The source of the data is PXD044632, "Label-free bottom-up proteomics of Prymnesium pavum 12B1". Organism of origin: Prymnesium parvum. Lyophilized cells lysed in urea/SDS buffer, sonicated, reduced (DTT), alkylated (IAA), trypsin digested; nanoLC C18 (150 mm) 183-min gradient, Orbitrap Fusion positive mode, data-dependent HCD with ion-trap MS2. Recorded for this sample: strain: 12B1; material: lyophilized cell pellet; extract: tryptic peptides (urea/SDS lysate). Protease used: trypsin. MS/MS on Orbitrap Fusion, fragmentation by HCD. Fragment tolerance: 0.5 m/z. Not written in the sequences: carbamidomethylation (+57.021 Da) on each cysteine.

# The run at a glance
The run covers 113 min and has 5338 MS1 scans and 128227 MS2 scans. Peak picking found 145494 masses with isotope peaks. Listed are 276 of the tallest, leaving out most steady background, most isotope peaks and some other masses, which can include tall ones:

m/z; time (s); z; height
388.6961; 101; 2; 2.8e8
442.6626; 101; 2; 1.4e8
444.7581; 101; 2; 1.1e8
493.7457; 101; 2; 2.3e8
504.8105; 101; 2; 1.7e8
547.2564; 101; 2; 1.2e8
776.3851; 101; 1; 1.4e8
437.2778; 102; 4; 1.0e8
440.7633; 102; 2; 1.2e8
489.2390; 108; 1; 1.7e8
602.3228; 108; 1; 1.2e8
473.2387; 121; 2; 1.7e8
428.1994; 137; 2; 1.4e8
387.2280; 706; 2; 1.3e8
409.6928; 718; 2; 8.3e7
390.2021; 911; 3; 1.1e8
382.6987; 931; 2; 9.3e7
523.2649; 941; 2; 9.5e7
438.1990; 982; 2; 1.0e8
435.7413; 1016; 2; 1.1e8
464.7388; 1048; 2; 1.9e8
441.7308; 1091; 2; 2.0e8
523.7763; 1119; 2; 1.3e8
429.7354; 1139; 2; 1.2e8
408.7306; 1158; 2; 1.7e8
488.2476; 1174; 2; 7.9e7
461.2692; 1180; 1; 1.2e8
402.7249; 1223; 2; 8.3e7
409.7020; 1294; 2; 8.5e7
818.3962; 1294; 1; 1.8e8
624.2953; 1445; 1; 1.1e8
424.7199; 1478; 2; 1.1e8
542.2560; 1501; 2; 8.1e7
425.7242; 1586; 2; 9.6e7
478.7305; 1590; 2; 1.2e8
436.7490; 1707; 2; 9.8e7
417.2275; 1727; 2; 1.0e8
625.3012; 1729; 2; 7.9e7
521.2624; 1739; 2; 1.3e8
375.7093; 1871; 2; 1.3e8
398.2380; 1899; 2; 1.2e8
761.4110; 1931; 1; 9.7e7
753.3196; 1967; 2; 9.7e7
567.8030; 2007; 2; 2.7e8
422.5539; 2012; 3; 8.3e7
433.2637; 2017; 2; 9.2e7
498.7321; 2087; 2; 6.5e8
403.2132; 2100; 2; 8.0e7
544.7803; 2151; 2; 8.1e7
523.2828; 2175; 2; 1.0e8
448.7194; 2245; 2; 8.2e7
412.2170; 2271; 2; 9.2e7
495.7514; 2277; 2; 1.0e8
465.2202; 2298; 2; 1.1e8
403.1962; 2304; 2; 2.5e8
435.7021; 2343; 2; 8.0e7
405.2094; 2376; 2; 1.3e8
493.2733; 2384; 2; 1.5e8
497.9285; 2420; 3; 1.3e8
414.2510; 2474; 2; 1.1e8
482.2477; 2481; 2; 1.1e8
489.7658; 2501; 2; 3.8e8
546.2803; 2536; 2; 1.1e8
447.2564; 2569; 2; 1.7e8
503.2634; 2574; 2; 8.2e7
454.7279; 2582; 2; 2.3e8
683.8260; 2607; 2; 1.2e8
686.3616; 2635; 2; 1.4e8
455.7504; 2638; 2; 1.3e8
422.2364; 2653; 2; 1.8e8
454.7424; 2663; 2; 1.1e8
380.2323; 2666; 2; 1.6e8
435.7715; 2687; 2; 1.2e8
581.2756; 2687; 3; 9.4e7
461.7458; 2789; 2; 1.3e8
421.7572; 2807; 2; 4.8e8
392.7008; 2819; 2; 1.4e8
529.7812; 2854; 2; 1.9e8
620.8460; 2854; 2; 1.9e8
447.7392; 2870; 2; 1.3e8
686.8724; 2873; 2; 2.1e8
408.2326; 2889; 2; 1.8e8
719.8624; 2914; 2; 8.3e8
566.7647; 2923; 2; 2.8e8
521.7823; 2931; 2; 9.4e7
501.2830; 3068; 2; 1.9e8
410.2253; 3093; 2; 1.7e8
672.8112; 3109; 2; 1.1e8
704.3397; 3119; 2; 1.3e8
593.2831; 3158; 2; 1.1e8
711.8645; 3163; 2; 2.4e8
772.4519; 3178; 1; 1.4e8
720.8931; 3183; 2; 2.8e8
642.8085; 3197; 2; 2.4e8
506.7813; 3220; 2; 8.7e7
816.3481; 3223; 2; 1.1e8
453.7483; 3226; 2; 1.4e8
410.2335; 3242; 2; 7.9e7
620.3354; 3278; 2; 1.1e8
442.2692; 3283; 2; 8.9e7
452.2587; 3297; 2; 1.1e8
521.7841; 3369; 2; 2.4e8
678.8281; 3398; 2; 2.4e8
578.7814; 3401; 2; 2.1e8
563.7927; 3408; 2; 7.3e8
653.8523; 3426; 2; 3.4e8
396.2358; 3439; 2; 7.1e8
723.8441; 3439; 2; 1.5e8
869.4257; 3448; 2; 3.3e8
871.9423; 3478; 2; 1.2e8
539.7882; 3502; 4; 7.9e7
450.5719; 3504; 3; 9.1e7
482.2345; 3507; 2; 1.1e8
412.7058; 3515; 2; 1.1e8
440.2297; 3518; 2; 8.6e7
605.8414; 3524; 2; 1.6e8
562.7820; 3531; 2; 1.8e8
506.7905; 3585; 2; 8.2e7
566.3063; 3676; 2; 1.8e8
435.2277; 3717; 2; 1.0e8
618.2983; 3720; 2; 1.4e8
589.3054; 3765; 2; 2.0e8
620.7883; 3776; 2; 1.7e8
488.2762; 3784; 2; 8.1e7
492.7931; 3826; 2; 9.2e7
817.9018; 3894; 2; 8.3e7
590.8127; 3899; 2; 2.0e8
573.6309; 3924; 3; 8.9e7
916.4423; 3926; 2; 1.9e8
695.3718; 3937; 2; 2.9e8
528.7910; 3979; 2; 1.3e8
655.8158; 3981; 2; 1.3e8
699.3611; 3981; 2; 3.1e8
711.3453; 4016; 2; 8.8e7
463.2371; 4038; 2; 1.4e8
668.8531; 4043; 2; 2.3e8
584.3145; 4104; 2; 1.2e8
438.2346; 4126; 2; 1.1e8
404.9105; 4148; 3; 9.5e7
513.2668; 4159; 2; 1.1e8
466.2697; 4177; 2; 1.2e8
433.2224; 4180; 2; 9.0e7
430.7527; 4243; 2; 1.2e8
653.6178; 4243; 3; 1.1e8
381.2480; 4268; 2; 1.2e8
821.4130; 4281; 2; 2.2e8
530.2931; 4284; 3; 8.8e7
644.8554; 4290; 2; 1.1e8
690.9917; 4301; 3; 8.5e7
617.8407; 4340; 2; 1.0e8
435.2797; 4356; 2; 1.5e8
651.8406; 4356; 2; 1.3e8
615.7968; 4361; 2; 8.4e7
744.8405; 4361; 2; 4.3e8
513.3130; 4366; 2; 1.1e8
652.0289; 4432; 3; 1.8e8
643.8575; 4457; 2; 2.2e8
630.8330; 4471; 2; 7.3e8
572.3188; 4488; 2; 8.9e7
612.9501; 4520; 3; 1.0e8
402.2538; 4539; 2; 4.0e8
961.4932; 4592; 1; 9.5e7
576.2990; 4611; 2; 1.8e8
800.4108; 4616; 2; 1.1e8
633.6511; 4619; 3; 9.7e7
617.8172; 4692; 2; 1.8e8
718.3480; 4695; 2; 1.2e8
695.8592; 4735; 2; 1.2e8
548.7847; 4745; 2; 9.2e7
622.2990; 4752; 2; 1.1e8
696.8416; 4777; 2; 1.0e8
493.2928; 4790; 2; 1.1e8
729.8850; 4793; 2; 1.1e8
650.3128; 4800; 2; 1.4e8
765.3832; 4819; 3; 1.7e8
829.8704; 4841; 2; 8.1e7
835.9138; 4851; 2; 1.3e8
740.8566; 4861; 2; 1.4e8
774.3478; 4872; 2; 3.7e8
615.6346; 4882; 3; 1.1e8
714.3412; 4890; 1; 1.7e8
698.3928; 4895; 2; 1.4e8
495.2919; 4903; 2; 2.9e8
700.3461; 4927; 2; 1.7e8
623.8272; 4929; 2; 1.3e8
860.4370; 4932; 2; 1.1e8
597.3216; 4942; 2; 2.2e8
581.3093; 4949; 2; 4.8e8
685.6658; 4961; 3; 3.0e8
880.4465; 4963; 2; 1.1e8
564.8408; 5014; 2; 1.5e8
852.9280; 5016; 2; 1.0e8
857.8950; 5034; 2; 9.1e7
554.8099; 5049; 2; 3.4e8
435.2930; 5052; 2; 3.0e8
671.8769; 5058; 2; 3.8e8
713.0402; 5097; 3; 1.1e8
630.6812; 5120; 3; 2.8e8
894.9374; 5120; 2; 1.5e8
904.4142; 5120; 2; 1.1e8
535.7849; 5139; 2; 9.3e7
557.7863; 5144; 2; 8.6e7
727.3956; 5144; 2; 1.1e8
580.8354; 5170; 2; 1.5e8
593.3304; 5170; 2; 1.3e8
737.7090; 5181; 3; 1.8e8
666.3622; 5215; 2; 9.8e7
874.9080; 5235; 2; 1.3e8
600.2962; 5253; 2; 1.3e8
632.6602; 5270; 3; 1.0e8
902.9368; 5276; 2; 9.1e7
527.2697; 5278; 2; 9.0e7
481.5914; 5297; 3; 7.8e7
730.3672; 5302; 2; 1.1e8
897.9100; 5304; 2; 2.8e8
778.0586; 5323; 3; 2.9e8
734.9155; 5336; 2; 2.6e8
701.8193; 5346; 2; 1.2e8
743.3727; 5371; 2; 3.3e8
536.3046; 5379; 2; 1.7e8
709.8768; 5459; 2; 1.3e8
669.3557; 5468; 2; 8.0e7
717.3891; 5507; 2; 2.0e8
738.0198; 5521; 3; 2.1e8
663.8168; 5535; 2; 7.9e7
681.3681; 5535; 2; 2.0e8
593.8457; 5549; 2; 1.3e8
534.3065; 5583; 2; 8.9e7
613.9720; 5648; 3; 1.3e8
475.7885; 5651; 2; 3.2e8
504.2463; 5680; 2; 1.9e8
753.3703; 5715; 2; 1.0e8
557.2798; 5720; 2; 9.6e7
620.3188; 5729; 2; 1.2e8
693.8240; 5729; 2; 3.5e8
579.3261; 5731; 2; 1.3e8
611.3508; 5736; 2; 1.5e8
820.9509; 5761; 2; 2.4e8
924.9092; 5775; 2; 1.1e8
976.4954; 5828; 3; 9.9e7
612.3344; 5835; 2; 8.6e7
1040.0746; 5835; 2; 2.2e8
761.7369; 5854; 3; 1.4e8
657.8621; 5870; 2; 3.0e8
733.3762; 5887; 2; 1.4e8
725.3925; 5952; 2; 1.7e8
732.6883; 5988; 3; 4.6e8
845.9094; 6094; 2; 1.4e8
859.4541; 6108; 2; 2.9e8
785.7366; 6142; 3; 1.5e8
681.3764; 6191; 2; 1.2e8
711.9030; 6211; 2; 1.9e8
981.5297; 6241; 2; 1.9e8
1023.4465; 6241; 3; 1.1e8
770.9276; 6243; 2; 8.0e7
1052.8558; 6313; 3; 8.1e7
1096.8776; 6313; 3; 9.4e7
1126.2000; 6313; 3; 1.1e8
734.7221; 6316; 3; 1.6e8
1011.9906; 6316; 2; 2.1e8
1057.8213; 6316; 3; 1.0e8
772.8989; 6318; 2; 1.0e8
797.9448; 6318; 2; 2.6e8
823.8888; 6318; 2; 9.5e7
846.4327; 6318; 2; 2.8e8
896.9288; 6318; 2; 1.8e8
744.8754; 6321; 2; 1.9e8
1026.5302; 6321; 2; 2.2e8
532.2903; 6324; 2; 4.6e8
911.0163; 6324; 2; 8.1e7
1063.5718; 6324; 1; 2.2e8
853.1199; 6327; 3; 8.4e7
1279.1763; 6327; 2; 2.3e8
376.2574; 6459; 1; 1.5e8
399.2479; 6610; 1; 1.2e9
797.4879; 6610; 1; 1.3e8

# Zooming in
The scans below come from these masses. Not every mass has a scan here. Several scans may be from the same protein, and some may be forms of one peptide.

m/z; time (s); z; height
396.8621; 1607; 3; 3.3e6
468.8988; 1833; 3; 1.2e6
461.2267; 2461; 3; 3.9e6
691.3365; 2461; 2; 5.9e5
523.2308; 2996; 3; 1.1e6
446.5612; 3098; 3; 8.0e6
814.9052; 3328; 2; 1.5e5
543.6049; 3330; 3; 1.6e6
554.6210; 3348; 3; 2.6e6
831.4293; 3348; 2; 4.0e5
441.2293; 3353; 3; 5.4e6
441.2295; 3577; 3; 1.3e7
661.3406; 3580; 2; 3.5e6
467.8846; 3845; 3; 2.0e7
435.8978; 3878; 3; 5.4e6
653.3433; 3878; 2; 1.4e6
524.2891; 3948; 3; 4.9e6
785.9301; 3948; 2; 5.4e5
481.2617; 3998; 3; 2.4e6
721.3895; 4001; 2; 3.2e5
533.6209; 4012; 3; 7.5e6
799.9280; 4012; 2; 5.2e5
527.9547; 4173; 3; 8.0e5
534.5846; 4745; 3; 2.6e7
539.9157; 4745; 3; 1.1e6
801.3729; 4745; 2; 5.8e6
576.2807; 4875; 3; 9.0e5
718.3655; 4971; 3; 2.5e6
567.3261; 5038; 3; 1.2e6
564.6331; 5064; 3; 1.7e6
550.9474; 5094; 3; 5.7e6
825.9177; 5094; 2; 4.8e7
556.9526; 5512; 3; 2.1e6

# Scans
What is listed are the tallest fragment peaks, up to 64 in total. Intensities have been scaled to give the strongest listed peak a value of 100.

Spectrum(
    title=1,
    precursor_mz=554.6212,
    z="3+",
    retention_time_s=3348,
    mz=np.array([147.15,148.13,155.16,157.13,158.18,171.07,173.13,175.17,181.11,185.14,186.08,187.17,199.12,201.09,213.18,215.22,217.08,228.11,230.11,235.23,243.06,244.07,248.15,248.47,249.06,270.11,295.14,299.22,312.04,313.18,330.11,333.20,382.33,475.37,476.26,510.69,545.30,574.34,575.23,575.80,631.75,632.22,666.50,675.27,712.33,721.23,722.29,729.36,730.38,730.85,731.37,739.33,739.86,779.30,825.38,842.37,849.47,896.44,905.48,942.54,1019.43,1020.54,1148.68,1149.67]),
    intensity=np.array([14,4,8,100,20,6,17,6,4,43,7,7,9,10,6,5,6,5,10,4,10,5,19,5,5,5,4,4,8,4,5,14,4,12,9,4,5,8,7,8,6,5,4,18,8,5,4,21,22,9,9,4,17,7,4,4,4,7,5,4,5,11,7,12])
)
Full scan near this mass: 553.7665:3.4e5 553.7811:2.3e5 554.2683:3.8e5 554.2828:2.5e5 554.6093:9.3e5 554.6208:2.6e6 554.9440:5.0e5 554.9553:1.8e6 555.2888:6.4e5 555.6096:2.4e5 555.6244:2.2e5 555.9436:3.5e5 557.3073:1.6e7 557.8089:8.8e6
Ions assigned: 147.15 (y(1)), 248.15 (y(2)), 475.37 (y(5)), 574.34 (y(6)), 1148.68 (y(11)), 675.27 (y(13)++), 739.86 (y(14)++), 185.14 (b(2)), 230.11 (y(2)-H2O), 157.13 (a(2)), 730.38 (a(7) or y(14)-H2O++)
Ranked matches:
  ALESLEDSDKVGAVTK: secure, 99%
Source protein: Major vault protein (AB1Y20_020887, A0AB34JZD3)

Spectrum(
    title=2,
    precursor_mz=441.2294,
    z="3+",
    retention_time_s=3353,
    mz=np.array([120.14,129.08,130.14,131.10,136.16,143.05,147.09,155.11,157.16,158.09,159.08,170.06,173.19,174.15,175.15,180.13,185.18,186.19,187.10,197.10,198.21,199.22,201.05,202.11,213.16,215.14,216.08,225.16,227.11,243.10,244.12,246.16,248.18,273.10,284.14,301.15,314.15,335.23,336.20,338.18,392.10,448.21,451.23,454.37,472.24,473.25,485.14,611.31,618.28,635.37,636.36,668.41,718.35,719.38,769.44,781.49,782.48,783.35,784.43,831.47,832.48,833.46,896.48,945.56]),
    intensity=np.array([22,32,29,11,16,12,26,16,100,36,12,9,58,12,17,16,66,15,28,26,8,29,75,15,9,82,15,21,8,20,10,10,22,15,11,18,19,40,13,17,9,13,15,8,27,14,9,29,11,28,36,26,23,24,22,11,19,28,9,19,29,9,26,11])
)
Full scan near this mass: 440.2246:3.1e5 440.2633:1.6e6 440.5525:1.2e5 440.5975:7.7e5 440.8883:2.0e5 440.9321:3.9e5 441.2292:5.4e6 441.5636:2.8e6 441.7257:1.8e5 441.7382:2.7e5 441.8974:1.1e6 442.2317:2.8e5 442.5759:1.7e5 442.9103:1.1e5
Ions assigned: 147.09 (y(1)), 248.18 (y(2)), 335.23 (y(3)), 472.24 (y(4)), 635.37 (y(5)), 782.48 (y(6)), 448.21 (y(7)++), 185.18 (b(2)), 314.15 (b(3)), 129.08 (y(1)-H2O), 832.48 (b(7)-H2O), 157.16 (a(2)), 136.16 (imm Y), 833.46 (b(7)-H2O isotope)
Ranked matches:
  LAELLM[Oxidation]YHSTK: secure, 99%
Source protein: Histidine kinase/HSP90-like ATPase domain-containing protein (AB1Y20_015428, A0AB34JXQ6)

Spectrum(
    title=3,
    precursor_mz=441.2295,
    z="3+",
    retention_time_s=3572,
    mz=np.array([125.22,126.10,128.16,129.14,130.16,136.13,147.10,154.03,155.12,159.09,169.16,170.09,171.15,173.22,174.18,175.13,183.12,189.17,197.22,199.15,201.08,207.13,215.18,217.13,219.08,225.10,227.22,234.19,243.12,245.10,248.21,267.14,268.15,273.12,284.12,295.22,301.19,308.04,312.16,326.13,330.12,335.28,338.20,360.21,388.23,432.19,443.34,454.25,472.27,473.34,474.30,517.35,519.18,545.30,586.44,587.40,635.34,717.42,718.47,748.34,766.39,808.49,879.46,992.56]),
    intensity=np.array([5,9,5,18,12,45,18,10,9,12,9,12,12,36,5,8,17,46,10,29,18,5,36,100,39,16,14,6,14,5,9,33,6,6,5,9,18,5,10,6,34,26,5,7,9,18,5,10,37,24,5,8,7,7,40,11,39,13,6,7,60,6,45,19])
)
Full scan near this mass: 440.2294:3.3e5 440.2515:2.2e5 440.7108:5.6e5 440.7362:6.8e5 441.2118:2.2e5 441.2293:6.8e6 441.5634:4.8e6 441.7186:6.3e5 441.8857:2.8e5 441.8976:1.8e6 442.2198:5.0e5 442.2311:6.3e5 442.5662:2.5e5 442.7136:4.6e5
Ions assigned: 147.10 (y(1)), 248.21 (y(2)), 335.28 (y(3)), 472.27 (y(4)), 635.34 (y(5)), 766.39 (y(6)), 879.46 (y(7)), 992.56 (y(8)), 201.08 (b(2)), 330.12 (b(3)), 443.34 (b(4)), 129.14 (y(1)-H2O), 454.25 (y(4)-H2O), 748.34 (y(6)-H2O), 183.12 (b(2)-H2O), 312.16 (b(3)-H2O), 173.22 (a(2)), 136.13 (imm Y)
Ranked matches:
  LSELLMYHSTK: secure, 99%
Source protein: a variant or close relative of Histidine kinase/HSP90-like ATPase domain-containing protein (AB1Y20_015428, A0AB34JXQ6)

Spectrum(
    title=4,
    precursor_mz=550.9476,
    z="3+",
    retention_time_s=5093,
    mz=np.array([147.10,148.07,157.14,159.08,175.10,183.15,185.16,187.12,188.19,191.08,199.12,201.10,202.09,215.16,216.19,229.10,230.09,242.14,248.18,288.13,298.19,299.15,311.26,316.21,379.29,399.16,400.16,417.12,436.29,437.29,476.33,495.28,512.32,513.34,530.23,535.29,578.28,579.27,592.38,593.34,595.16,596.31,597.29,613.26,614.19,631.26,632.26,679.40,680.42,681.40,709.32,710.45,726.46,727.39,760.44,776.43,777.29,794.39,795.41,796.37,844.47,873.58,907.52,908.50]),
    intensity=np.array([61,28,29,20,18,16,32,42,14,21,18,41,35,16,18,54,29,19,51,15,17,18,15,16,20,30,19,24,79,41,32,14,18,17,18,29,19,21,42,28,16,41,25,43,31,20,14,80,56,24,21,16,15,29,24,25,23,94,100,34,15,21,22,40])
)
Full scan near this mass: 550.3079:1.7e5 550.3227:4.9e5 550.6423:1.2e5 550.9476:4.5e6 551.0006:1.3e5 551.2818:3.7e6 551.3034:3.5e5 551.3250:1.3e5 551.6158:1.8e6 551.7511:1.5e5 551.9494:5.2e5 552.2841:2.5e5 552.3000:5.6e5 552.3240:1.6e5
Ions assigned: 147.10 (y(1)), 248.18 (y(2)), 379.29 (y(3)), 436.29 (y(4)), 535.29 (y(5)), 592.38 (y(6)), 679.40 (y(7)), 794.39 (y(8)), 907.52 (y(9)), 316.21 (b(3)), 417.12 (b(4)), 530.23 (b(5)), 631.26 (b(6)), 776.43 (y(8)-H2O), 299.15 (b(3)-NH3), 399.16 (b(4)-H2O), 613.26 (b(6)-H2O), 727.39 (b(7)-NH3), 288.13 (a(3))
Ranked matches:
  SNNTLTIIDSGVGMTK: secure, 99%
Source protein: Histidine kinase/HSP90-like ATPase domain-containing protein (AB1Y20_015428, A0AB34JXQ6)

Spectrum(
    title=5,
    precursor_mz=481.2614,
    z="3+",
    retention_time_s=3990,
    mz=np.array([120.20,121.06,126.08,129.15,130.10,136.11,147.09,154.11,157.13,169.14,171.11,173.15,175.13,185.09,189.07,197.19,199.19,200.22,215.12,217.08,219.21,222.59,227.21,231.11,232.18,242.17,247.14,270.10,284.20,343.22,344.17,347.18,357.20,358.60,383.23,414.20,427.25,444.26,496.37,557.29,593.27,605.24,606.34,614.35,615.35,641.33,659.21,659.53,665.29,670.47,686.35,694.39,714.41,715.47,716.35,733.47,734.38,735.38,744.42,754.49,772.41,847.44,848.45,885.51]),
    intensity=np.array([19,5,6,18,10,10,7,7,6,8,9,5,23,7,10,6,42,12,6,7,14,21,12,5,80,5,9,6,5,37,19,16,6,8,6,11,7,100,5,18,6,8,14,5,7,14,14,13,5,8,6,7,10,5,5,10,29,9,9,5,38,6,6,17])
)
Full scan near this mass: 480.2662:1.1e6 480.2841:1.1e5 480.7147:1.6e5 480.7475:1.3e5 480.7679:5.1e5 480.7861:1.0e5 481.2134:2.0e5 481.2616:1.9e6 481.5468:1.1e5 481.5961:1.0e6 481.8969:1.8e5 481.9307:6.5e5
Ions assigned: 175.13 (y(1)), 232.18 (y(2)), 347.18 (y(3)), 444.26 (y(4)), 222.59 (y(4)++), 557.29 (y(5)), 670.47 (y(6)), 414.20 (b(3)), 659.21 (b(6)), 772.41 (b(7)), 885.51 (b(8)), 157.13 (y(1)-H2O), 215.12 (y(2)-NH3), 427.25 (y(4)-NH3), 641.33 (b(6)-H2O), 136.11 (imm Y)
Ranked matches:
  LYHSSALLLPDGR: secure, 99%
Source protein: Galactose oxidase-like Early set domain-containing protein (AB1Y20_017214, A0AB34IB56)

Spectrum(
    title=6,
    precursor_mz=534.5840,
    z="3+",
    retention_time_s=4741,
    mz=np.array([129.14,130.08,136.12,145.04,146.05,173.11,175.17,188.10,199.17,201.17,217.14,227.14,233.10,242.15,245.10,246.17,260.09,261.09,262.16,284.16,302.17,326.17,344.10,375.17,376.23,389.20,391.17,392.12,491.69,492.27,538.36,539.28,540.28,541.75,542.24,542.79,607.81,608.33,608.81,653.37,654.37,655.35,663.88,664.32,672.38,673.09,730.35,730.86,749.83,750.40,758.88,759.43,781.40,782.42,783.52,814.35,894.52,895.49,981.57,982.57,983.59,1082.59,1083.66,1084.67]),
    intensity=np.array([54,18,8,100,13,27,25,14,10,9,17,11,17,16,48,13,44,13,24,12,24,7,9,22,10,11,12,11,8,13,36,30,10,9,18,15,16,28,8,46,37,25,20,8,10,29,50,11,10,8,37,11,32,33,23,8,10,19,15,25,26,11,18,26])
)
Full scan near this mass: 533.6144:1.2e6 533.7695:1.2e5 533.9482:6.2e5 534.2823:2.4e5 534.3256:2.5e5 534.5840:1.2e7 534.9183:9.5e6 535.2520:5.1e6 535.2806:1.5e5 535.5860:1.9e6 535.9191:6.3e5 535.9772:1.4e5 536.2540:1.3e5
Ions assigned: 175.17 (y(1)), 262.16 (y(2)), 375.17 (y(3)), 188.10 (y(3)++), 538.36 (y(4)), 653.37 (y(5)), 781.40 (y(6)), 894.52 (y(7)), 981.57 (y(8)), 491.69 (y(8)++), 1082.59 (y(9)), 541.75 (y(9)++), 607.81 (y(10)++), 145.04 (b(2)), 260.09 (b(3)), 389.20 (b(4)), 245.10 (y(2)-NH3), 242.15 (b(3)-H2O), 136.12 (imm Y)
Ranked matches:
  SGDEMTSLKDYISR: secure, 99%
Source protein: Histidine kinase/HSP90-like ATPase domain-containing protein (AB1Y20_015428, A0AB34JXQ6)

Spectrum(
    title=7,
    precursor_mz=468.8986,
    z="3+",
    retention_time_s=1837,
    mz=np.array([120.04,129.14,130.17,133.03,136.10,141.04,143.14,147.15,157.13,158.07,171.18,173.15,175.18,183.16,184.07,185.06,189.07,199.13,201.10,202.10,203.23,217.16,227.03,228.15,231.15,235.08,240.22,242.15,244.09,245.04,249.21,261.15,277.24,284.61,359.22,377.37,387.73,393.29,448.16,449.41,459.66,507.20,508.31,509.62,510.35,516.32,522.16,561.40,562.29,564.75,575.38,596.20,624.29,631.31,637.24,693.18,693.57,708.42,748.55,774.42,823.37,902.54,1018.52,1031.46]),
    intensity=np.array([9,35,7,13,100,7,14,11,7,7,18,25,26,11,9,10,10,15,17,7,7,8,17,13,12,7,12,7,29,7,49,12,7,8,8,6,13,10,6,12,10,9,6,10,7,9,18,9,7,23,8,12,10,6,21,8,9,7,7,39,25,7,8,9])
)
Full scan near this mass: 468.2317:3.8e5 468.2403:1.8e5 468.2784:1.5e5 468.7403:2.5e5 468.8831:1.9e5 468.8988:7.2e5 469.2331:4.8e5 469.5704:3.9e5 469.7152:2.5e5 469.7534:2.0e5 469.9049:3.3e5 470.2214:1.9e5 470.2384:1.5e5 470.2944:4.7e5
Ions assigned: 175.18 (y(1)), 393.29 (y(3)), 522.16 (y(4)), 637.24 (y(5)), 774.42 (y(6)), 387.73 (y(6)++), 902.54 (y(7)), 1031.46 (y(8)), 516.32 (y(8)++), 564.75 (y(9)++), 277.24 (b(2)), 631.31 (b(5)), 157.13 (y(1)-H2O), 249.21 (a(2)), 507.20 (b(8)++ or y(8)-H2O++), 120.04 (imm F), 136.10 (imm Y)
Ranked matches:
  YLPEKHDEFAR: secure, 99%
Source protein: DUF6815 domain-containing protein (AB1Y20_023403, A0AB34JDR4)

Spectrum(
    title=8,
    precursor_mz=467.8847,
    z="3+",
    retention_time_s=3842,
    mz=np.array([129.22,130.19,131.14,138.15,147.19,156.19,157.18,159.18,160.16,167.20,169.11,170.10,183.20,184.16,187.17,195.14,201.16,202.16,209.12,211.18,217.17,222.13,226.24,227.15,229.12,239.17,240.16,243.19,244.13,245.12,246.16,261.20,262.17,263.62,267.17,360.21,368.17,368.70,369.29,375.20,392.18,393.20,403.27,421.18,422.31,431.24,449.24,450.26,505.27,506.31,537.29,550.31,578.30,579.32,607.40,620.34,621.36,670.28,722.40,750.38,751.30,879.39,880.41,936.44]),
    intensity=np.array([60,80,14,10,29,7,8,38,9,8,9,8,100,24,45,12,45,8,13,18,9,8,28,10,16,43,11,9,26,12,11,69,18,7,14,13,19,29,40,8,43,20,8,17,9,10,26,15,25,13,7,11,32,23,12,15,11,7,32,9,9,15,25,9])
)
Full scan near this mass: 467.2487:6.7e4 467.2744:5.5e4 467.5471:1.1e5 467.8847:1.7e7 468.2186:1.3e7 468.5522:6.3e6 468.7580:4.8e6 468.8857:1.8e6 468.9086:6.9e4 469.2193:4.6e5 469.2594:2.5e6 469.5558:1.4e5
Ions assigned: 147.19 (y(1)), 261.20 (y(2)), 392.18 (y(3)), 505.27 (y(4)), 620.34 (y(5)), 229.12 (b(2)), 129.22 (y(1)-H2O), 243.19 (y(2)-H2O), 375.20 (y(3)-NH3), 211.18 (b(2)-H2O), 879.39 (b(7)-H2O), 201.16 (a(2)), 449.24 (b(7)++ or b(4)-H2O), 578.30 (b(5)-H2O or y(9)-H2O++), 159.18 (imm W)
Ranked matches:
  EVTHEWDLMNK: secure, 99%
Source protein: Histidine kinase/HSP90-like ATPase domain-containing protein (AB1Y20_015428, A0AB34JXQ6)

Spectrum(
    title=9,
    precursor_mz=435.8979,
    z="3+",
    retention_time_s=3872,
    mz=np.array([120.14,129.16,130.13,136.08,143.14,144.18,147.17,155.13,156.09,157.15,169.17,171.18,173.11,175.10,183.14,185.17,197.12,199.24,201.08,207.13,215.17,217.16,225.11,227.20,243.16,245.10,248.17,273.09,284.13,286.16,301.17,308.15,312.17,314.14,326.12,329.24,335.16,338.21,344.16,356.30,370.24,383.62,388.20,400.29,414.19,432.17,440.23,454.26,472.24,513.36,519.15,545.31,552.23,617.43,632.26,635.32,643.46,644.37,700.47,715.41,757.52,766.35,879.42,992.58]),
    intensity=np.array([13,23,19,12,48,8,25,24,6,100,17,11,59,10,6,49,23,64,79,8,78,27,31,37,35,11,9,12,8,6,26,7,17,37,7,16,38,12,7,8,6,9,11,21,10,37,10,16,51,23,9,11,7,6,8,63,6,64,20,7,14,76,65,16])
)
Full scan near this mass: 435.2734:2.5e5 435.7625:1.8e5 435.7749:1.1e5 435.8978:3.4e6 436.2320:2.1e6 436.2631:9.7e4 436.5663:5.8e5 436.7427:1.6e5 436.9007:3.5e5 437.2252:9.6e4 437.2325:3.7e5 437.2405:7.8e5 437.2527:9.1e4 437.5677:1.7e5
Compared with scan 2, this peptide measures about 15.99 Da lighter. Shared peaks include that scan's b(2), b(3), y(1), y(2), y(3), y(4) and y(5). Moved by the same mass, divided by the ion's charge: that scan's y(6) to 766.35, y(7)++ to 440.23.
Ions assigned: 147.17 (y(1)), 248.17 (y(2)), 335.16 (y(3)), 472.24 (y(4)), 635.32 (y(5)), 766.35 (y(6)), 383.62 (y(6)++), 879.42 (y(7)), 440.23 (y(7)++), 992.58 (y(8)), 185.17 (b(2)), 314.14 (b(3)), 129.16 (y(1)-H2O), 454.26 (y(4)-H2O), 552.23 (y(9)-H2O++), 157.15 (a(2)), 286.16 (a(3)), 136.08 (imm Y)
Ranked matches:
  LAELLMYHSTK: secure, 99%
Source protein: Histidine kinase/HSP90-like ATPase domain-containing protein (AB1Y20_015428, A0AB34JXQ6)

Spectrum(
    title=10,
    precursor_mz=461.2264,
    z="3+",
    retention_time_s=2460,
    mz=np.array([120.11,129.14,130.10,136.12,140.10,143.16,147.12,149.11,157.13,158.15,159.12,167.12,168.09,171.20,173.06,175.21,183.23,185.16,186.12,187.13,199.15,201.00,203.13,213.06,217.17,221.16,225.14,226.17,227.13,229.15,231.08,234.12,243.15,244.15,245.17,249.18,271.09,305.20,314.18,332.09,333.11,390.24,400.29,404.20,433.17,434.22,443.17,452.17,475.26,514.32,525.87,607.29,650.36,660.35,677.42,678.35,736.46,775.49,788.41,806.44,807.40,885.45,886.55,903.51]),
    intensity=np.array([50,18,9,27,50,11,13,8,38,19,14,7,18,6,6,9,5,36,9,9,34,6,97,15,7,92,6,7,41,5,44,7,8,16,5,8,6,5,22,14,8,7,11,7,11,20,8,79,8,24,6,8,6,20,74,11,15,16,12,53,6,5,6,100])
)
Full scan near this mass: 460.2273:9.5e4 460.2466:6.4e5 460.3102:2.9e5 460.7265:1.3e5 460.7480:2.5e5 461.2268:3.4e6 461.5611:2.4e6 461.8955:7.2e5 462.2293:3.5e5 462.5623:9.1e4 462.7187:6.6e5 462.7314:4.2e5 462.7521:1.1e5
Ions assigned: 147.12 (y(1)), 244.15 (y(2)), 400.29 (y(3)), 514.32 (y(4)), 677.42 (y(5)), 806.44 (y(6)), 404.20 (y(6)++), 903.51 (y(7)), 452.17 (y(7)++), 525.87 (y(8)++), 231.08 (b(2)), 332.09 (b(3)), 129.14 (y(1)-H2O), 226.17 (y(2)-H2O), 660.35 (y(5)-NH3), 788.41 (y(6)-H2O), 885.45 (y(7)-H2O), 213.06 (b(2)-H2O), 314.18 (b(3)-H2O), 203.13 (a(2)), 120.11 (imm F), 136.12 (imm Y), 678.35 (y(5) isotope), 807.40 (y(6) isotope)
Ranked matches:
  TETFPEYNRPK: secure, 99%
Source protein: Galactose oxidase-like Early set domain-containing protein (AB1Y20_017214, A0AB34IB56)

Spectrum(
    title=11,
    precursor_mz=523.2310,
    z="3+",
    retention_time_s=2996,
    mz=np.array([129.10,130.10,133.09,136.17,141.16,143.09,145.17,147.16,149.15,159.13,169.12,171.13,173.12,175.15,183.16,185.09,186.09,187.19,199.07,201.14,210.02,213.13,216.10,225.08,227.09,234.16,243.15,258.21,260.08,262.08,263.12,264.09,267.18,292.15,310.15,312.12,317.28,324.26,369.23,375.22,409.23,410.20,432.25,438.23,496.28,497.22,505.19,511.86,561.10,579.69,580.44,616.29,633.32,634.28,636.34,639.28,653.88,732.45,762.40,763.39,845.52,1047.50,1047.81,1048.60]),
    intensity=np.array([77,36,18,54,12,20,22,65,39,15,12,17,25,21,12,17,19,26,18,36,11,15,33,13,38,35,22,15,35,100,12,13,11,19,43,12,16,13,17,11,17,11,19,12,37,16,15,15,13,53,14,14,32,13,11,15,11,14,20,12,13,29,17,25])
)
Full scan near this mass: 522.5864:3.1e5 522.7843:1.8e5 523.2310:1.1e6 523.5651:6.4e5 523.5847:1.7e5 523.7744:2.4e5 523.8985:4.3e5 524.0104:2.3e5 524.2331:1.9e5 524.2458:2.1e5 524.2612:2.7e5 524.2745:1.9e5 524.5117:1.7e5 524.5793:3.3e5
Ions assigned: 147.16 (y(1)), 310.15 (y(2)), 409.23 (y(3)), 496.28 (y(4)), 633.32 (y(5)), 317.28 (y(5)++), 762.40 (y(6)), 438.23 (y(7)++), 1047.50 (y(9)), 653.88 (y(11)++), 262.08 (b(2)), 580.44 (b(10)++), 129.10 (y(1)-H2O), 292.15 (y(2)-H2O), 616.29 (y(5)-NH3), 234.16 (a(2)), 136.17 (imm Y), 497.22 (y(4) isotope), 634.28 (y(5) isotope), 763.39 (y(6) isotope)
Ranked matches:
  TCMQGDIEHSVYK: secure, 99%
Source protein: Mitochondrial carrier protein (AB1Y20_022212, A0AB34JGF3)

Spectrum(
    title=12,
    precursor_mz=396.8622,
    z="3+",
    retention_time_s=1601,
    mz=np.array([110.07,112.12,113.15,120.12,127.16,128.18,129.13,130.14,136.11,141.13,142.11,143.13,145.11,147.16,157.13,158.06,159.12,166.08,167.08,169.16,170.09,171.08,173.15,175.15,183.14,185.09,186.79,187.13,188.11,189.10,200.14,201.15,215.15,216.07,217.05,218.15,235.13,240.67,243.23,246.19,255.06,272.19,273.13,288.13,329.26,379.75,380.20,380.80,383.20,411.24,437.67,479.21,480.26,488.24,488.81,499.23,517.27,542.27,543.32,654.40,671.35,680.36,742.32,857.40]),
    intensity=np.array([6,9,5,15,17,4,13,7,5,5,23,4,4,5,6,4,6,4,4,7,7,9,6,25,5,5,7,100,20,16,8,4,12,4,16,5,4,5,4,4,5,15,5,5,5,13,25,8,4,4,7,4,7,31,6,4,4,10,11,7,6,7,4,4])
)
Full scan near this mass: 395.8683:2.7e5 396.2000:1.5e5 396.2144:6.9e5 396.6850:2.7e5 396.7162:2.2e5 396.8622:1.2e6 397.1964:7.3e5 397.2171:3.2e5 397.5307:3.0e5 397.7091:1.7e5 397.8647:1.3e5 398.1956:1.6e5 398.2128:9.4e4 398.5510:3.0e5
Ions assigned: 175.15 (y(1)), 288.13 (y(2)), 129.13 (b(2)), 215.15 (b(5)++), 542.27 (b(6))
Ranked matches:
  AGGENLQACLR: favoured, 65%
Source protein: Peptidase M3A/M3B catalytic domain-containing protein (AB1Y20_012053, A0AB34IQZ0), if the peptide is right

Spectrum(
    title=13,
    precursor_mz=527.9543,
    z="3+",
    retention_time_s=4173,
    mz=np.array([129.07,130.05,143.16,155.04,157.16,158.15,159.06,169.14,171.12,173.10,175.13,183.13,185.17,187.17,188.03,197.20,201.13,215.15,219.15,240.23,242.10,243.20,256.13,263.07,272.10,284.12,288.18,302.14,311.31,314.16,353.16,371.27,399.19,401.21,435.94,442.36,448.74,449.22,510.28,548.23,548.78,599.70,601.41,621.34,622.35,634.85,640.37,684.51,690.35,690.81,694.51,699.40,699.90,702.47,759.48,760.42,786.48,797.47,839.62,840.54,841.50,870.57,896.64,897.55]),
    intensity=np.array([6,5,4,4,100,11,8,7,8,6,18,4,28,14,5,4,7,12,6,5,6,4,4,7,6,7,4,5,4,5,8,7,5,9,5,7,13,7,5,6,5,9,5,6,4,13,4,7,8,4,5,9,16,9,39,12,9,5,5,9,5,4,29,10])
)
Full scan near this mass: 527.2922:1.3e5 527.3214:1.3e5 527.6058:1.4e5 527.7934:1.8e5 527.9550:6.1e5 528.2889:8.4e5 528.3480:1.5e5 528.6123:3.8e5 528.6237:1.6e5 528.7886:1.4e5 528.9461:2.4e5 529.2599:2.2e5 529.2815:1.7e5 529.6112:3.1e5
Ions assigned: 175.13 (y(1)), 288.18 (y(2)), 401.21 (y(3)), 601.41 (y(5)), 702.47 (y(6)), 759.48 (y(7)), 896.64 (y(8)), 448.74 (y(8)++), 599.70 (y(11)++), 634.85 (y(12)++), 699.40 (y(13)++), 185.17 (b(2)), 314.16 (b(3)), 157.16 (a(2) or y(1)-H2O), 760.42 (y(7) isotope), 897.55 (y(8) isotope)
Ranked matches:
  AIEATSLHGTAELLR: secure, 99%
Source protein: PH domain-containing protein (AB1Y20_005784, A0AB34IZU9)

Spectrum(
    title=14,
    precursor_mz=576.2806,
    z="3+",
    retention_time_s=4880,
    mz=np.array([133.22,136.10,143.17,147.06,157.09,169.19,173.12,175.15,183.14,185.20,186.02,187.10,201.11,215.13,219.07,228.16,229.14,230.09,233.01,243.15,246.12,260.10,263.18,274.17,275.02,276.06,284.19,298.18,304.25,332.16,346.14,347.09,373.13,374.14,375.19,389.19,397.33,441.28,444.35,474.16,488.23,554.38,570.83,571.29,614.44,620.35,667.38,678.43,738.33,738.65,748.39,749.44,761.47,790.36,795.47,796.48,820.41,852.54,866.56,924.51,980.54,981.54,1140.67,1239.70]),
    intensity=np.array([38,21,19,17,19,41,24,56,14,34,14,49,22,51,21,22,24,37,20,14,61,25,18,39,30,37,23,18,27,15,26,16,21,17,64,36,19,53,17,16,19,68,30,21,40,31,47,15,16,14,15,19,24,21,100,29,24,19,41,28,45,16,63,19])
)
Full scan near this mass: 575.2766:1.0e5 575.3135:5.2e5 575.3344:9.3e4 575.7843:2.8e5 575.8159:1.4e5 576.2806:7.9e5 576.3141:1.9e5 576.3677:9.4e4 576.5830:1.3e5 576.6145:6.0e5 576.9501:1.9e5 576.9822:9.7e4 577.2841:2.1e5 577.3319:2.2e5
Ions assigned: 175.15 (y(1)), 304.25 (y(2)), 441.28 (y(3)), 554.38 (y(4)), 667.38 (y(5)), 738.33 (y(6)), 795.47 (y(7)), 866.56 (y(8)), 980.54 (y(9)), 1140.67 (y(10)), 570.83 (y(10)++), 1239.70 (y(11)), 620.35 (y(11)++), 215.13 (b(2)), 375.19 (b(3)), 488.23 (b(4)), 157.09 (y(1)-H2O), 187.10 (a(2)), 796.48 (y(7) isotope), 981.54 (y(9) isotope)
Ranked matches:
  VDCLVCNAGALLHER: secure, 99%
Source protein: Dehydrogenase/reductase SDR family member 12 (AB1Y20_012871, A0AB34ILS1)

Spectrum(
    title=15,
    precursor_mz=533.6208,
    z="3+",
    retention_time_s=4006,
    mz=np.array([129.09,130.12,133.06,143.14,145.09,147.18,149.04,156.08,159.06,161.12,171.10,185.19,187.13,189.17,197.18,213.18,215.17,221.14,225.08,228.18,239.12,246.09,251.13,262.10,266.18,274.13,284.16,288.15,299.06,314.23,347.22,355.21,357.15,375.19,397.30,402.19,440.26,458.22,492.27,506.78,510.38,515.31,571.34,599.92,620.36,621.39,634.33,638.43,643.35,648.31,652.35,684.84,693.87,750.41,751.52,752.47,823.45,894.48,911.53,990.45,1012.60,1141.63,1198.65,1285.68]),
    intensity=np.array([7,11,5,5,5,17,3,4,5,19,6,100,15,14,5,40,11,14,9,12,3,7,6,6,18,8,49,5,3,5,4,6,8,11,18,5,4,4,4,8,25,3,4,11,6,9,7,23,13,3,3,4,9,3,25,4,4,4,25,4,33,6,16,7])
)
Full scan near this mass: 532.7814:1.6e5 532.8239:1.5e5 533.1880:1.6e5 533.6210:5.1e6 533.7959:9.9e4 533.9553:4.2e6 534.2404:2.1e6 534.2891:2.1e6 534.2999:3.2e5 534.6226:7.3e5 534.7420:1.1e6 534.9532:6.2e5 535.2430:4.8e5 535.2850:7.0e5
Ions assigned: 147.18 (y(1)), 284.16 (y(2)), 397.30 (y(3)), 510.38 (y(4)), 638.43 (y(5)), 751.52 (y(6)), 911.53 (y(7)), 1012.60 (y(8)), 506.78 (y(8)++), 1141.63 (y(9)), 571.34 (y(9)++), 1198.65 (y(10)), 599.92 (y(10)++), 1285.68 (y(11)), 643.35 (y(11)++), 693.87 (y(12)++), 750.41 (y(13)++), 213.18 (b(2)), 314.23 (b(3)), 458.22 (b(5)), 129.09 (y(1)-H2O), 130.12 (y(1)-NH3), 266.18 (y(2)-H2O), 492.27 (y(4)-H2O), 620.36 (y(5)-H2O), 621.39 (y(5)-NH3), 894.48 (y(7)-NH3), 634.33 (y(11)-H2O++), 684.84 (y(12)-H2O++), 440.26 (b(5)-H2O), 185.19 (a(2)), 752.47 (y(6) isotope)
Ranked matches:
  VLTSGETCLQLIHK: secure, 99%
Source protein: DUF6815 domain-containing protein (AB1Y20_023403, A0AB34JDR4)

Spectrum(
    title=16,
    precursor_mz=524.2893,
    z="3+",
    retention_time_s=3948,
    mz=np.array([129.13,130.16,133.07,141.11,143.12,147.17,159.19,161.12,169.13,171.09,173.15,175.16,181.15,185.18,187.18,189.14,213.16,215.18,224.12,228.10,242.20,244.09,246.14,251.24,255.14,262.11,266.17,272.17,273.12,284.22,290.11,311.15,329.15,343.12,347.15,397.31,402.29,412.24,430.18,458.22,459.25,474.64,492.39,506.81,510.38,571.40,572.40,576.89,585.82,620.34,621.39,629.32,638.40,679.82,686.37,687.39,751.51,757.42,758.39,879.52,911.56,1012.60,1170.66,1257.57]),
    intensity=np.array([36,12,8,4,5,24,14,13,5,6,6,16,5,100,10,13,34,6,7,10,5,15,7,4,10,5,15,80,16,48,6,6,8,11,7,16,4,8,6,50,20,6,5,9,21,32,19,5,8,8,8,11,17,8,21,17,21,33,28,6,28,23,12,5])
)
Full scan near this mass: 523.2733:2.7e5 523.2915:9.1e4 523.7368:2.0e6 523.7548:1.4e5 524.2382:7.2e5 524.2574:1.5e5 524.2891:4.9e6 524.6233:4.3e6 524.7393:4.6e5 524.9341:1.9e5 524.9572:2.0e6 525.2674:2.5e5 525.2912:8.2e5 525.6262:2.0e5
Ions assigned: 147.17 (y(1)), 284.22 (y(2)), 397.31 (y(3)), 510.38 (y(4)), 638.40 (y(5)), 751.51 (y(6)), 911.56 (y(7)), 1012.60 (y(8)), 506.81 (y(8)++), 1170.66 (y(10)), 585.82 (y(10)++), 1257.57 (y(11)), 629.32 (y(11)++), 679.82 (y(12)++), 213.16 (b(2)), 458.22 (b(5)), 129.13 (y(1)-H2O), 266.17 (y(2)-H2O), 492.39 (y(4)-H2O), 576.89 (y(10)-H2O++), 185.18 (a(2)), 459.25 (b(5) isotope)
Ranked matches:
  VLTSGTTCLQLIHK: secure, 99%
Source protein: DUF6815 domain-containing protein (AB1Y20_023403, A0AB34JDR4)

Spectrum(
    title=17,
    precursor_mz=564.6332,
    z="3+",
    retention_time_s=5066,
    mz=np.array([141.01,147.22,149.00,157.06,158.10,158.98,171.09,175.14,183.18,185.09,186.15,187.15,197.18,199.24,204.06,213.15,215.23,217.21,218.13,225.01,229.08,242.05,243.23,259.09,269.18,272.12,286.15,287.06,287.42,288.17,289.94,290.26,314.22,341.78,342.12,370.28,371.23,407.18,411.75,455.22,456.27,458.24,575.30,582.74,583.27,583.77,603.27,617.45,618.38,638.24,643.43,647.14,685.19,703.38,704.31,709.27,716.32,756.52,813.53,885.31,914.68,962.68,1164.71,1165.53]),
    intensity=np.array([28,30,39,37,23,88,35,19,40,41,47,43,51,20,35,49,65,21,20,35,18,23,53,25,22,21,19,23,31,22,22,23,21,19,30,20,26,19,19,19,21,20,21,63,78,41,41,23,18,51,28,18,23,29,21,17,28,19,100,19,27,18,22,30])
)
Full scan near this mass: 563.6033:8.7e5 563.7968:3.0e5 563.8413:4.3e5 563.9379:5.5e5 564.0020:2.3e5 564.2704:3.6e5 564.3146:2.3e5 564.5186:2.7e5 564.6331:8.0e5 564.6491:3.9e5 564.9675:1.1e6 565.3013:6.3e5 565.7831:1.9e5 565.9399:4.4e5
Ions assigned: 147.22 (y(1)), 411.75 (y(7)++), 582.74 (y(10)++), 647.14 (y(11)++), 703.38 (y(12)++), 158.98 (b(2)), 370.28 (y(3)-H2O), 269.18 (b(3)-H2O), 259.09 (a(3)), 287.06 (b(3) or y(5)++), 371.23 (b(7)++ or y(3)-NH3), 709.27 (y(6) or b(13)++)
Ranked matches:
  TGQLEPDELHALLQK: probable, 95%
Source protein: EF-hand domain-containing protein (AB1Y20_012598, A0AB34ILX2)

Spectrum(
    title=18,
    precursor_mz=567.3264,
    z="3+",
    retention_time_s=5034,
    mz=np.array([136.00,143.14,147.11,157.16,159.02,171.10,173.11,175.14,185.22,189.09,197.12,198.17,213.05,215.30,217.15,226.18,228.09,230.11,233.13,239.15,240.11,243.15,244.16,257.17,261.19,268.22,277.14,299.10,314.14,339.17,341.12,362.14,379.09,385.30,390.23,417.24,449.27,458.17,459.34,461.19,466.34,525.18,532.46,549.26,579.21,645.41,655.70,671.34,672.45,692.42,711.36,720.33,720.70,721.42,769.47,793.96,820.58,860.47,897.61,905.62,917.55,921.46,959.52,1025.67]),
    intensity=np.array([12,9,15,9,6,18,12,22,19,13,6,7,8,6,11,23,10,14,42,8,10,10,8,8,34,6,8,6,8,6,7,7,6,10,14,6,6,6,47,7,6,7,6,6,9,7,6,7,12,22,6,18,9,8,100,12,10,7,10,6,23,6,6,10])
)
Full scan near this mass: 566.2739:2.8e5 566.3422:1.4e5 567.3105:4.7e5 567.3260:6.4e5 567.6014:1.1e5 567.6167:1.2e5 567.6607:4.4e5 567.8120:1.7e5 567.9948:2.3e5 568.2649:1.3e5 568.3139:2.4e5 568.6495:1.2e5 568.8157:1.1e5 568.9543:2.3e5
Ions assigned: 175.14 (y(1)), 672.45 (y(6)), 769.47 (y(7)), 385.30 (y(7)++), 897.61 (y(8)), 449.27 (y(8)++), 1025.67 (y(9)), 720.33 (y(13)++), 793.96 (y(14)++), 261.19 (b(2)), 390.23 (b(3)), 466.34 (b(8)++), 157.16 (y(1)-H2O), 243.15 (b(2)-H2O), 233.13 (a(2)), 362.14 (a(3))
Ranked matches:
  LFELATQKPPSSILR: secure, 99%
Source protein: EF-hand domain-containing protein (AB1Y20_010388, A0AB34IRC2)

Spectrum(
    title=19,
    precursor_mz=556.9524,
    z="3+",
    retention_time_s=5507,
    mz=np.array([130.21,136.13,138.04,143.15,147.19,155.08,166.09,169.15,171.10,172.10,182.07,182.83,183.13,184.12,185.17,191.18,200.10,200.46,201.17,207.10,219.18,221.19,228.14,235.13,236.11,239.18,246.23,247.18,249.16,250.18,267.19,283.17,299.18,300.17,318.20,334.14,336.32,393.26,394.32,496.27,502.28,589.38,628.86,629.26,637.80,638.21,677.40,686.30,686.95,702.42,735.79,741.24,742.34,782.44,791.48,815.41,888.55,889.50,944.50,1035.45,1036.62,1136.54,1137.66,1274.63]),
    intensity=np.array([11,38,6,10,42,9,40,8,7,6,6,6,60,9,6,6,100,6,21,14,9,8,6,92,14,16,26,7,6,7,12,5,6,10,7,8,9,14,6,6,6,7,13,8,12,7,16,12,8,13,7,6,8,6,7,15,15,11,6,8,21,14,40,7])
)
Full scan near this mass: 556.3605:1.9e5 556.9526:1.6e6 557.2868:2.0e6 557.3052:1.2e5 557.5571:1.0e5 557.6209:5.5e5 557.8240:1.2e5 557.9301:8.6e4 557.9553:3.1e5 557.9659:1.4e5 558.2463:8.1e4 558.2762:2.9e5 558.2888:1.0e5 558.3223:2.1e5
Ions assigned: 147.19 (y(1)), 246.23 (y(2)), 393.26 (y(3)), 888.55 (y(7)), 1035.45 (y(8)), 1136.54 (y(9)), 637.80 (y(10)++), 686.30 (y(11)++), 200.10 (b(2)), 299.18 (b(3)), 267.19 (b(5)++), 130.21 (y(1)-NH3), 228.14 (y(2)-H2O), 182.07 (b(2)-H2O), 183.13 (b(2)-NH3), 136.13 (imm Y)
Ranked matches:
  AQVPHTFFANYFVK: secure, 99%
Source protein: DUF6815 domain-containing protein (AB1Y20_023403, A0AB34JDR4)

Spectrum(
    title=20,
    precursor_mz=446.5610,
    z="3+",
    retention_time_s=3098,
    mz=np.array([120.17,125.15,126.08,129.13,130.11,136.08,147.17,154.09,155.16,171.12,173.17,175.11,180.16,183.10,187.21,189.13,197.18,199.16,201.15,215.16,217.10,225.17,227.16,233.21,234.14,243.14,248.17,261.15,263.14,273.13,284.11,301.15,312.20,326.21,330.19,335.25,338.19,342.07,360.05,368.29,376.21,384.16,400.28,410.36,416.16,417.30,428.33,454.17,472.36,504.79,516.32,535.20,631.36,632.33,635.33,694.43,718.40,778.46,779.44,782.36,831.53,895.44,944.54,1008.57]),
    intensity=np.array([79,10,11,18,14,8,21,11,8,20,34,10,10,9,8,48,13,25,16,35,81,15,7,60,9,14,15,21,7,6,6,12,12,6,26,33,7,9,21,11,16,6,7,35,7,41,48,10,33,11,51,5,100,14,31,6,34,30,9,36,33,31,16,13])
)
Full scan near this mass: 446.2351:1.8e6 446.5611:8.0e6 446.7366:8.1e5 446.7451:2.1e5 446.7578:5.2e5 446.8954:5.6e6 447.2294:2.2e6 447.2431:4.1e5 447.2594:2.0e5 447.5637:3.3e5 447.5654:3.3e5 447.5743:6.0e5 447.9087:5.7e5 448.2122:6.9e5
Relative to scan 3, the neutral mass is about 15.99 Da heavier. The peaks in common include scan 3's b(2), b(3), y(1), y(2), y(3), y(4) and y(5). Moved by the same mass: that scan's y(6) to 782.36, y(7) to 895.44, y(8) to 1008.57.
Ions assigned: 147.17 (y(1)), 248.17 (y(2)), 335.25 (y(3)), 472.36 (y(4)), 635.33 (y(5)), 782.36 (y(6)), 895.44 (y(7)), 1008.57 (y(8)), 504.79 (y(8)++), 201.15 (b(2)), 330.19 (b(3)), 129.13 (y(1)-H2O), 454.17 (y(4)-H2O), 183.10 (b(2)-H2O), 312.20 (b(3)-H2O), 173.17 (a(2)), 136.08 (imm Y)
Ranked matches:
  LSELLM[Oxidation]YHSTK: secure, 99%
Source protein: a variant or close relative of Histidine kinase/HSP90-like ATPase domain-containing protein (AB1Y20_015428, A0AB34JXQ6)

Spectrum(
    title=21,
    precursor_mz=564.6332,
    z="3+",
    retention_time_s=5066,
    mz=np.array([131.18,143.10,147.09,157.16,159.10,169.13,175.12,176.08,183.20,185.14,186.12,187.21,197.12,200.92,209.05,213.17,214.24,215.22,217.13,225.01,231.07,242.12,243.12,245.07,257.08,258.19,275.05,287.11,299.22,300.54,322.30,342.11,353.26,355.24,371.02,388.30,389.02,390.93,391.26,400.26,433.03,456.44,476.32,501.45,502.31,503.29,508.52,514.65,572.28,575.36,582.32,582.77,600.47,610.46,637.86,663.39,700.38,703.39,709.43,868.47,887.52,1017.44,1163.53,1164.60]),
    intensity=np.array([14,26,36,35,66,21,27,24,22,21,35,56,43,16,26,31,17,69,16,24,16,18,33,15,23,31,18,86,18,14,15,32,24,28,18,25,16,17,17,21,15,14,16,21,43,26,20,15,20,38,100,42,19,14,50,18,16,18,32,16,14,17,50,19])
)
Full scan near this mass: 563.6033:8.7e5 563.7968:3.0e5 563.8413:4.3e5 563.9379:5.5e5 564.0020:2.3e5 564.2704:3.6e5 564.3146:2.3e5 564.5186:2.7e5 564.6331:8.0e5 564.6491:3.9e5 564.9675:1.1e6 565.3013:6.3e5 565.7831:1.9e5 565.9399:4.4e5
Same precursor as scan 17 and at about the same time. The peaks in common include scan 17's b(2), y(1), y(10)++ and y(12)++.
Ions assigned: 147.09 (y(1)), 388.30 (y(3)), 501.45 (y(4)), 572.28 (y(5)), 709.43 (y(6)), 355.24 (y(6)++), 476.32 (y(8)++), 1163.53 (y(10)), 582.32 (y(10)++), 703.39 (y(12)++), 159.10 (b(2)), 287.11 (b(3)), 400.26 (b(4)), 371.02 (b(7)++), 700.38 (b(13)-H2O++), 275.05 (y(2) or y(7)+++), 1164.60 (y(10) isotope)
Ranked matches:
  TGQLEPDELHALLQK: secure, 99%
Source protein: EF-hand domain-containing protein (AB1Y20_012598, A0AB34ILX2)

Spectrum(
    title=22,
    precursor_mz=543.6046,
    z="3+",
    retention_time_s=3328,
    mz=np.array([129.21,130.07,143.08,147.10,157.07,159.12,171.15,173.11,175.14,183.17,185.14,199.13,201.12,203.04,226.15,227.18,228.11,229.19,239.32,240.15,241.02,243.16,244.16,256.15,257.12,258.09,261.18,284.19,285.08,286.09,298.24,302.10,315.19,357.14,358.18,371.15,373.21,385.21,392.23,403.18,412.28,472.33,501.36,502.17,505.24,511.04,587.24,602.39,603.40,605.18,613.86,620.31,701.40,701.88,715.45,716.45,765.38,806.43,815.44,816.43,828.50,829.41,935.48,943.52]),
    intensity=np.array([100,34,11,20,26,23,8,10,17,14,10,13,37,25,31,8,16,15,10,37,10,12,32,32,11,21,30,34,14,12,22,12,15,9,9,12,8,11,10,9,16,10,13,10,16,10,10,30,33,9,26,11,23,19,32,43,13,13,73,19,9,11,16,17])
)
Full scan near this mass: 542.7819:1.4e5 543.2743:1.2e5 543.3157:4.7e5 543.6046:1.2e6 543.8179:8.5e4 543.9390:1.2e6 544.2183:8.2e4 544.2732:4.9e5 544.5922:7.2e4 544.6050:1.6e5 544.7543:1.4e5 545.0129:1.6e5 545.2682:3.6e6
Against scan 8, the neutral mass is about 227.16 Da heavier. Shared peaks include scan 8's y(1), y(2), y(3) and y(5).
Ions assigned: 147.10 (y(1)), 261.18 (y(2)), 392.23 (y(3)), 620.31 (y(5)), 806.43 (y(6)), 935.48 (y(7)), 587.24 (y(9)++), 701.40 (y(11)++), 765.38 (y(12)++), 228.11 (b(2)), 357.14 (b(3)), 412.28 (b(7)++), 129.21 (y(1)-H2O), 243.16 (y(2)-H2O), 505.24 (y(4) or b(8)++), 159.12 (imm W)
Ranked matches:
  VKEVTHEWDLMNK: secure, 99%
Source protein: Histidine kinase/HSP90-like ATPase domain-containing protein (AB1Y20_015428, A0AB34JXQ6)

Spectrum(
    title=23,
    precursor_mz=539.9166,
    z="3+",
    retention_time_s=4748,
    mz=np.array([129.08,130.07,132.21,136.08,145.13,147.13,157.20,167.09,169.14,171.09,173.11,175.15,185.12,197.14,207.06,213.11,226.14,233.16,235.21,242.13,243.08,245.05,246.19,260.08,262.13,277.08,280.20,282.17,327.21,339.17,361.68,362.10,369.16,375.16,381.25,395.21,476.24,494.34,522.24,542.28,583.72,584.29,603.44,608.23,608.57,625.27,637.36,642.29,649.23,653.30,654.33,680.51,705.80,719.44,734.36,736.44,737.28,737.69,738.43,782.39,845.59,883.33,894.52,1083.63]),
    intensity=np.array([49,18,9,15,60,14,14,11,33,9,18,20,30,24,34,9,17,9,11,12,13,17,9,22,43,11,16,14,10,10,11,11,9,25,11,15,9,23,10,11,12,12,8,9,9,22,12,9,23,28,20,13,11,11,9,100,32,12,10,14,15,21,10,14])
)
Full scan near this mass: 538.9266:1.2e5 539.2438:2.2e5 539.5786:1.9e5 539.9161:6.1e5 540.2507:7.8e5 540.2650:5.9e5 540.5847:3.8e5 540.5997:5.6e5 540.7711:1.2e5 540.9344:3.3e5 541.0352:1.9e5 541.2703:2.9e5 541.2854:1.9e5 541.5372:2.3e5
Against scan 6, the neutral mass is about 16.00 Da heavier. The peaks in common include that scan's b(2), b(3), y(1), y(2), y(3), y(5) and y(7).
Ions assigned: 175.15 (y(1)), 262.13 (y(2)), 375.16 (y(3)), 653.30 (y(5)), 894.52 (y(7)), 542.28 (y(9)++), 145.13 (b(2)), 260.08 (b(3)), 136.08 (imm Y)
Ranked matches:
  SGDEM[Oxidation]TSLKDYISR: secure, 99%
Source protein: Histidine kinase/HSP90-like ATPase domain-containing protein (AB1Y20_015428, A0AB34JXQ6)

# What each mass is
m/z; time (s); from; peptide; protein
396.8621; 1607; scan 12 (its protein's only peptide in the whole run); AGGENLQACLR (uncertain); Peptidase M3A/M3B catalytic domain-containing protein (A0AB34IQZ0), if the peptide is right (rests on one peptide)
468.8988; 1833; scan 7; YLPEKHDEFAR; DUF6815 domain-containing protein (A0AB34JDR4)
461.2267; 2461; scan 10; TETFPEYNRPK; Galactose oxidase-like Early set domain-containing protein (A0AB34IB56)
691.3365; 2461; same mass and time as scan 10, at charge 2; TETFPEYNRPK; Galactose oxidase-like Early set domain-containing protein (A0AB34IB56)
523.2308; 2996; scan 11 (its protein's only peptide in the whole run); TCMQGDIEHSVYK; Mitochondrial carrier protein (A0AB34JGF3) (rests on one peptide)
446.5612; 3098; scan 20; LSELLM[Oxidation]YHSTK; a variant or close relative of Histidine kinase/HSP90-like ATPase domain-containing protein (A0AB34JXQ6)
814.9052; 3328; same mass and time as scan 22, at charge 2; VKEVTHEWDLMNK; Histidine kinase/HSP90-like ATPase domain-containing protein (A0AB34JXQ6)
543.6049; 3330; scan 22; VKEVTHEWDLMNK; Histidine kinase/HSP90-like ATPase domain-containing protein (A0AB34JXQ6)
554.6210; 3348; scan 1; ALESLEDSDKVGAVTK; Major vault protein (A0AB34JZD3)
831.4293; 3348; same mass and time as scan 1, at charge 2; ALESLEDSDKVGAVTK; Major vault protein (A0AB34JZD3)
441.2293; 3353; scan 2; LAELLM[Oxidation]YHSTK; Histidine kinase/HSP90-like ATPase domain-containing protein (A0AB34JXQ6)
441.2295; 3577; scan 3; LSELLMYHSTK; a variant or close relative of Histidine kinase/HSP90-like ATPase domain-containing protein (A0AB34JXQ6)
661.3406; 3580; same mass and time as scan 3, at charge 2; LSELLMYHSTK; a variant or close relative of Histidine kinase/HSP90-like ATPase domain-containing protein (A0AB34JXQ6)
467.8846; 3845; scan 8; EVTHEWDLMNK; Histidine kinase/HSP90-like ATPase domain-containing protein (A0AB34JXQ6)
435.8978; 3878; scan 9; LAELLMYHSTK; Histidine kinase/HSP90-like ATPase domain-containing protein (A0AB34JXQ6)
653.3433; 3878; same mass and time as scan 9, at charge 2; LAELLMYHSTK; Histidine kinase/HSP90-like ATPase domain-containing protein (A0AB34JXQ6)
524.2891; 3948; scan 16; VLTSGTTCLQLIHK; DUF6815 domain-containing protein (A0AB34JDR4)
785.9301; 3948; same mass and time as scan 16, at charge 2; VLTSGTTCLQLIHK; DUF6815 domain-containing protein (A0AB34JDR4)
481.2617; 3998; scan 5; LYHSSALLLPDGR; Galactose oxidase-like Early set domain-containing protein (A0AB34IB56)
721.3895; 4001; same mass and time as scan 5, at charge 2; LYHSSALLLPDGR; Galactose oxidase-like Early set domain-containing protein (A0AB34IB56)
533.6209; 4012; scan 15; VLTSGETCLQLIHK; DUF6815 domain-containing protein (A0AB34JDR4)
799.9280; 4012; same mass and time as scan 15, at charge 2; VLTSGETCLQLIHK; DUF6815 domain-containing protein (A0AB34JDR4)
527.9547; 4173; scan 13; AIEATSLHGTAELLR; PH domain-containing protein (A0AB34IZU9)
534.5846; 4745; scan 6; SGDEMTSLKDYISR; Histidine kinase/HSP90-like ATPase domain-containing protein (A0AB34JXQ6)
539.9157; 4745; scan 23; SGDEM[Oxidation]TSLKDYISR; Histidine kinase/HSP90-like ATPase domain-containing protein (A0AB34JXQ6)
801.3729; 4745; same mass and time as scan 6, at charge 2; SGDEMTSLKDYISR; Histidine kinase/HSP90-like ATPase domain-containing protein (A0AB34JXQ6)
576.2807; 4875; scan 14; VDCLVCNAGALLHER; Dehydrogenase/reductase SDR family member 12 (A0AB34ILS1)
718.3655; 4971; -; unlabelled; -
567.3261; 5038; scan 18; LFELATQKPPSSILR; EF-hand domain-containing protein (A0AB34IRC2)
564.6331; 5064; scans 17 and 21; TGQLEPDELHALLQK; EF-hand domain-containing protein (A0AB34ILX2)
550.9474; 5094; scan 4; SNNTLTIIDSGVGMTK; Histidine kinase/HSP90-like ATPase domain-containing protein (A0AB34JXQ6)
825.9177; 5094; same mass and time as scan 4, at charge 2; SNNTLTIIDSGVGMTK; Histidine kinase/HSP90-like ATPase domain-containing protein (A0AB34JXQ6)
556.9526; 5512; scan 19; AQVPHTFFANYFVK; DUF6815 domain-containing protein (A0AB34JDR4)

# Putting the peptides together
- Scans 2, 3, 4, 6, 8, 9, 20, 22 and 23: 6 peptides of Histidine kinase/HSP90-like ATPase domain-containing protein (AB1Y20_015428, A0AB34JXQ6) or of its close relatives.
- Scans 5 and 10: 2 peptides of Galactose oxidase-like Early set domain-containing protein (AB1Y20_017214, A0AB34IB56). These scans cover residues 118-128 and 585-597 of its 815 residues.
- Scans 7, 15, 16 and 19: 4 peptides of DUF6815 domain-containing protein (AB1Y20_023403, A0AB34JDR4). These scans cover residues 33-46, 125-135, 332-345 and 756-769 of its 1337 residues.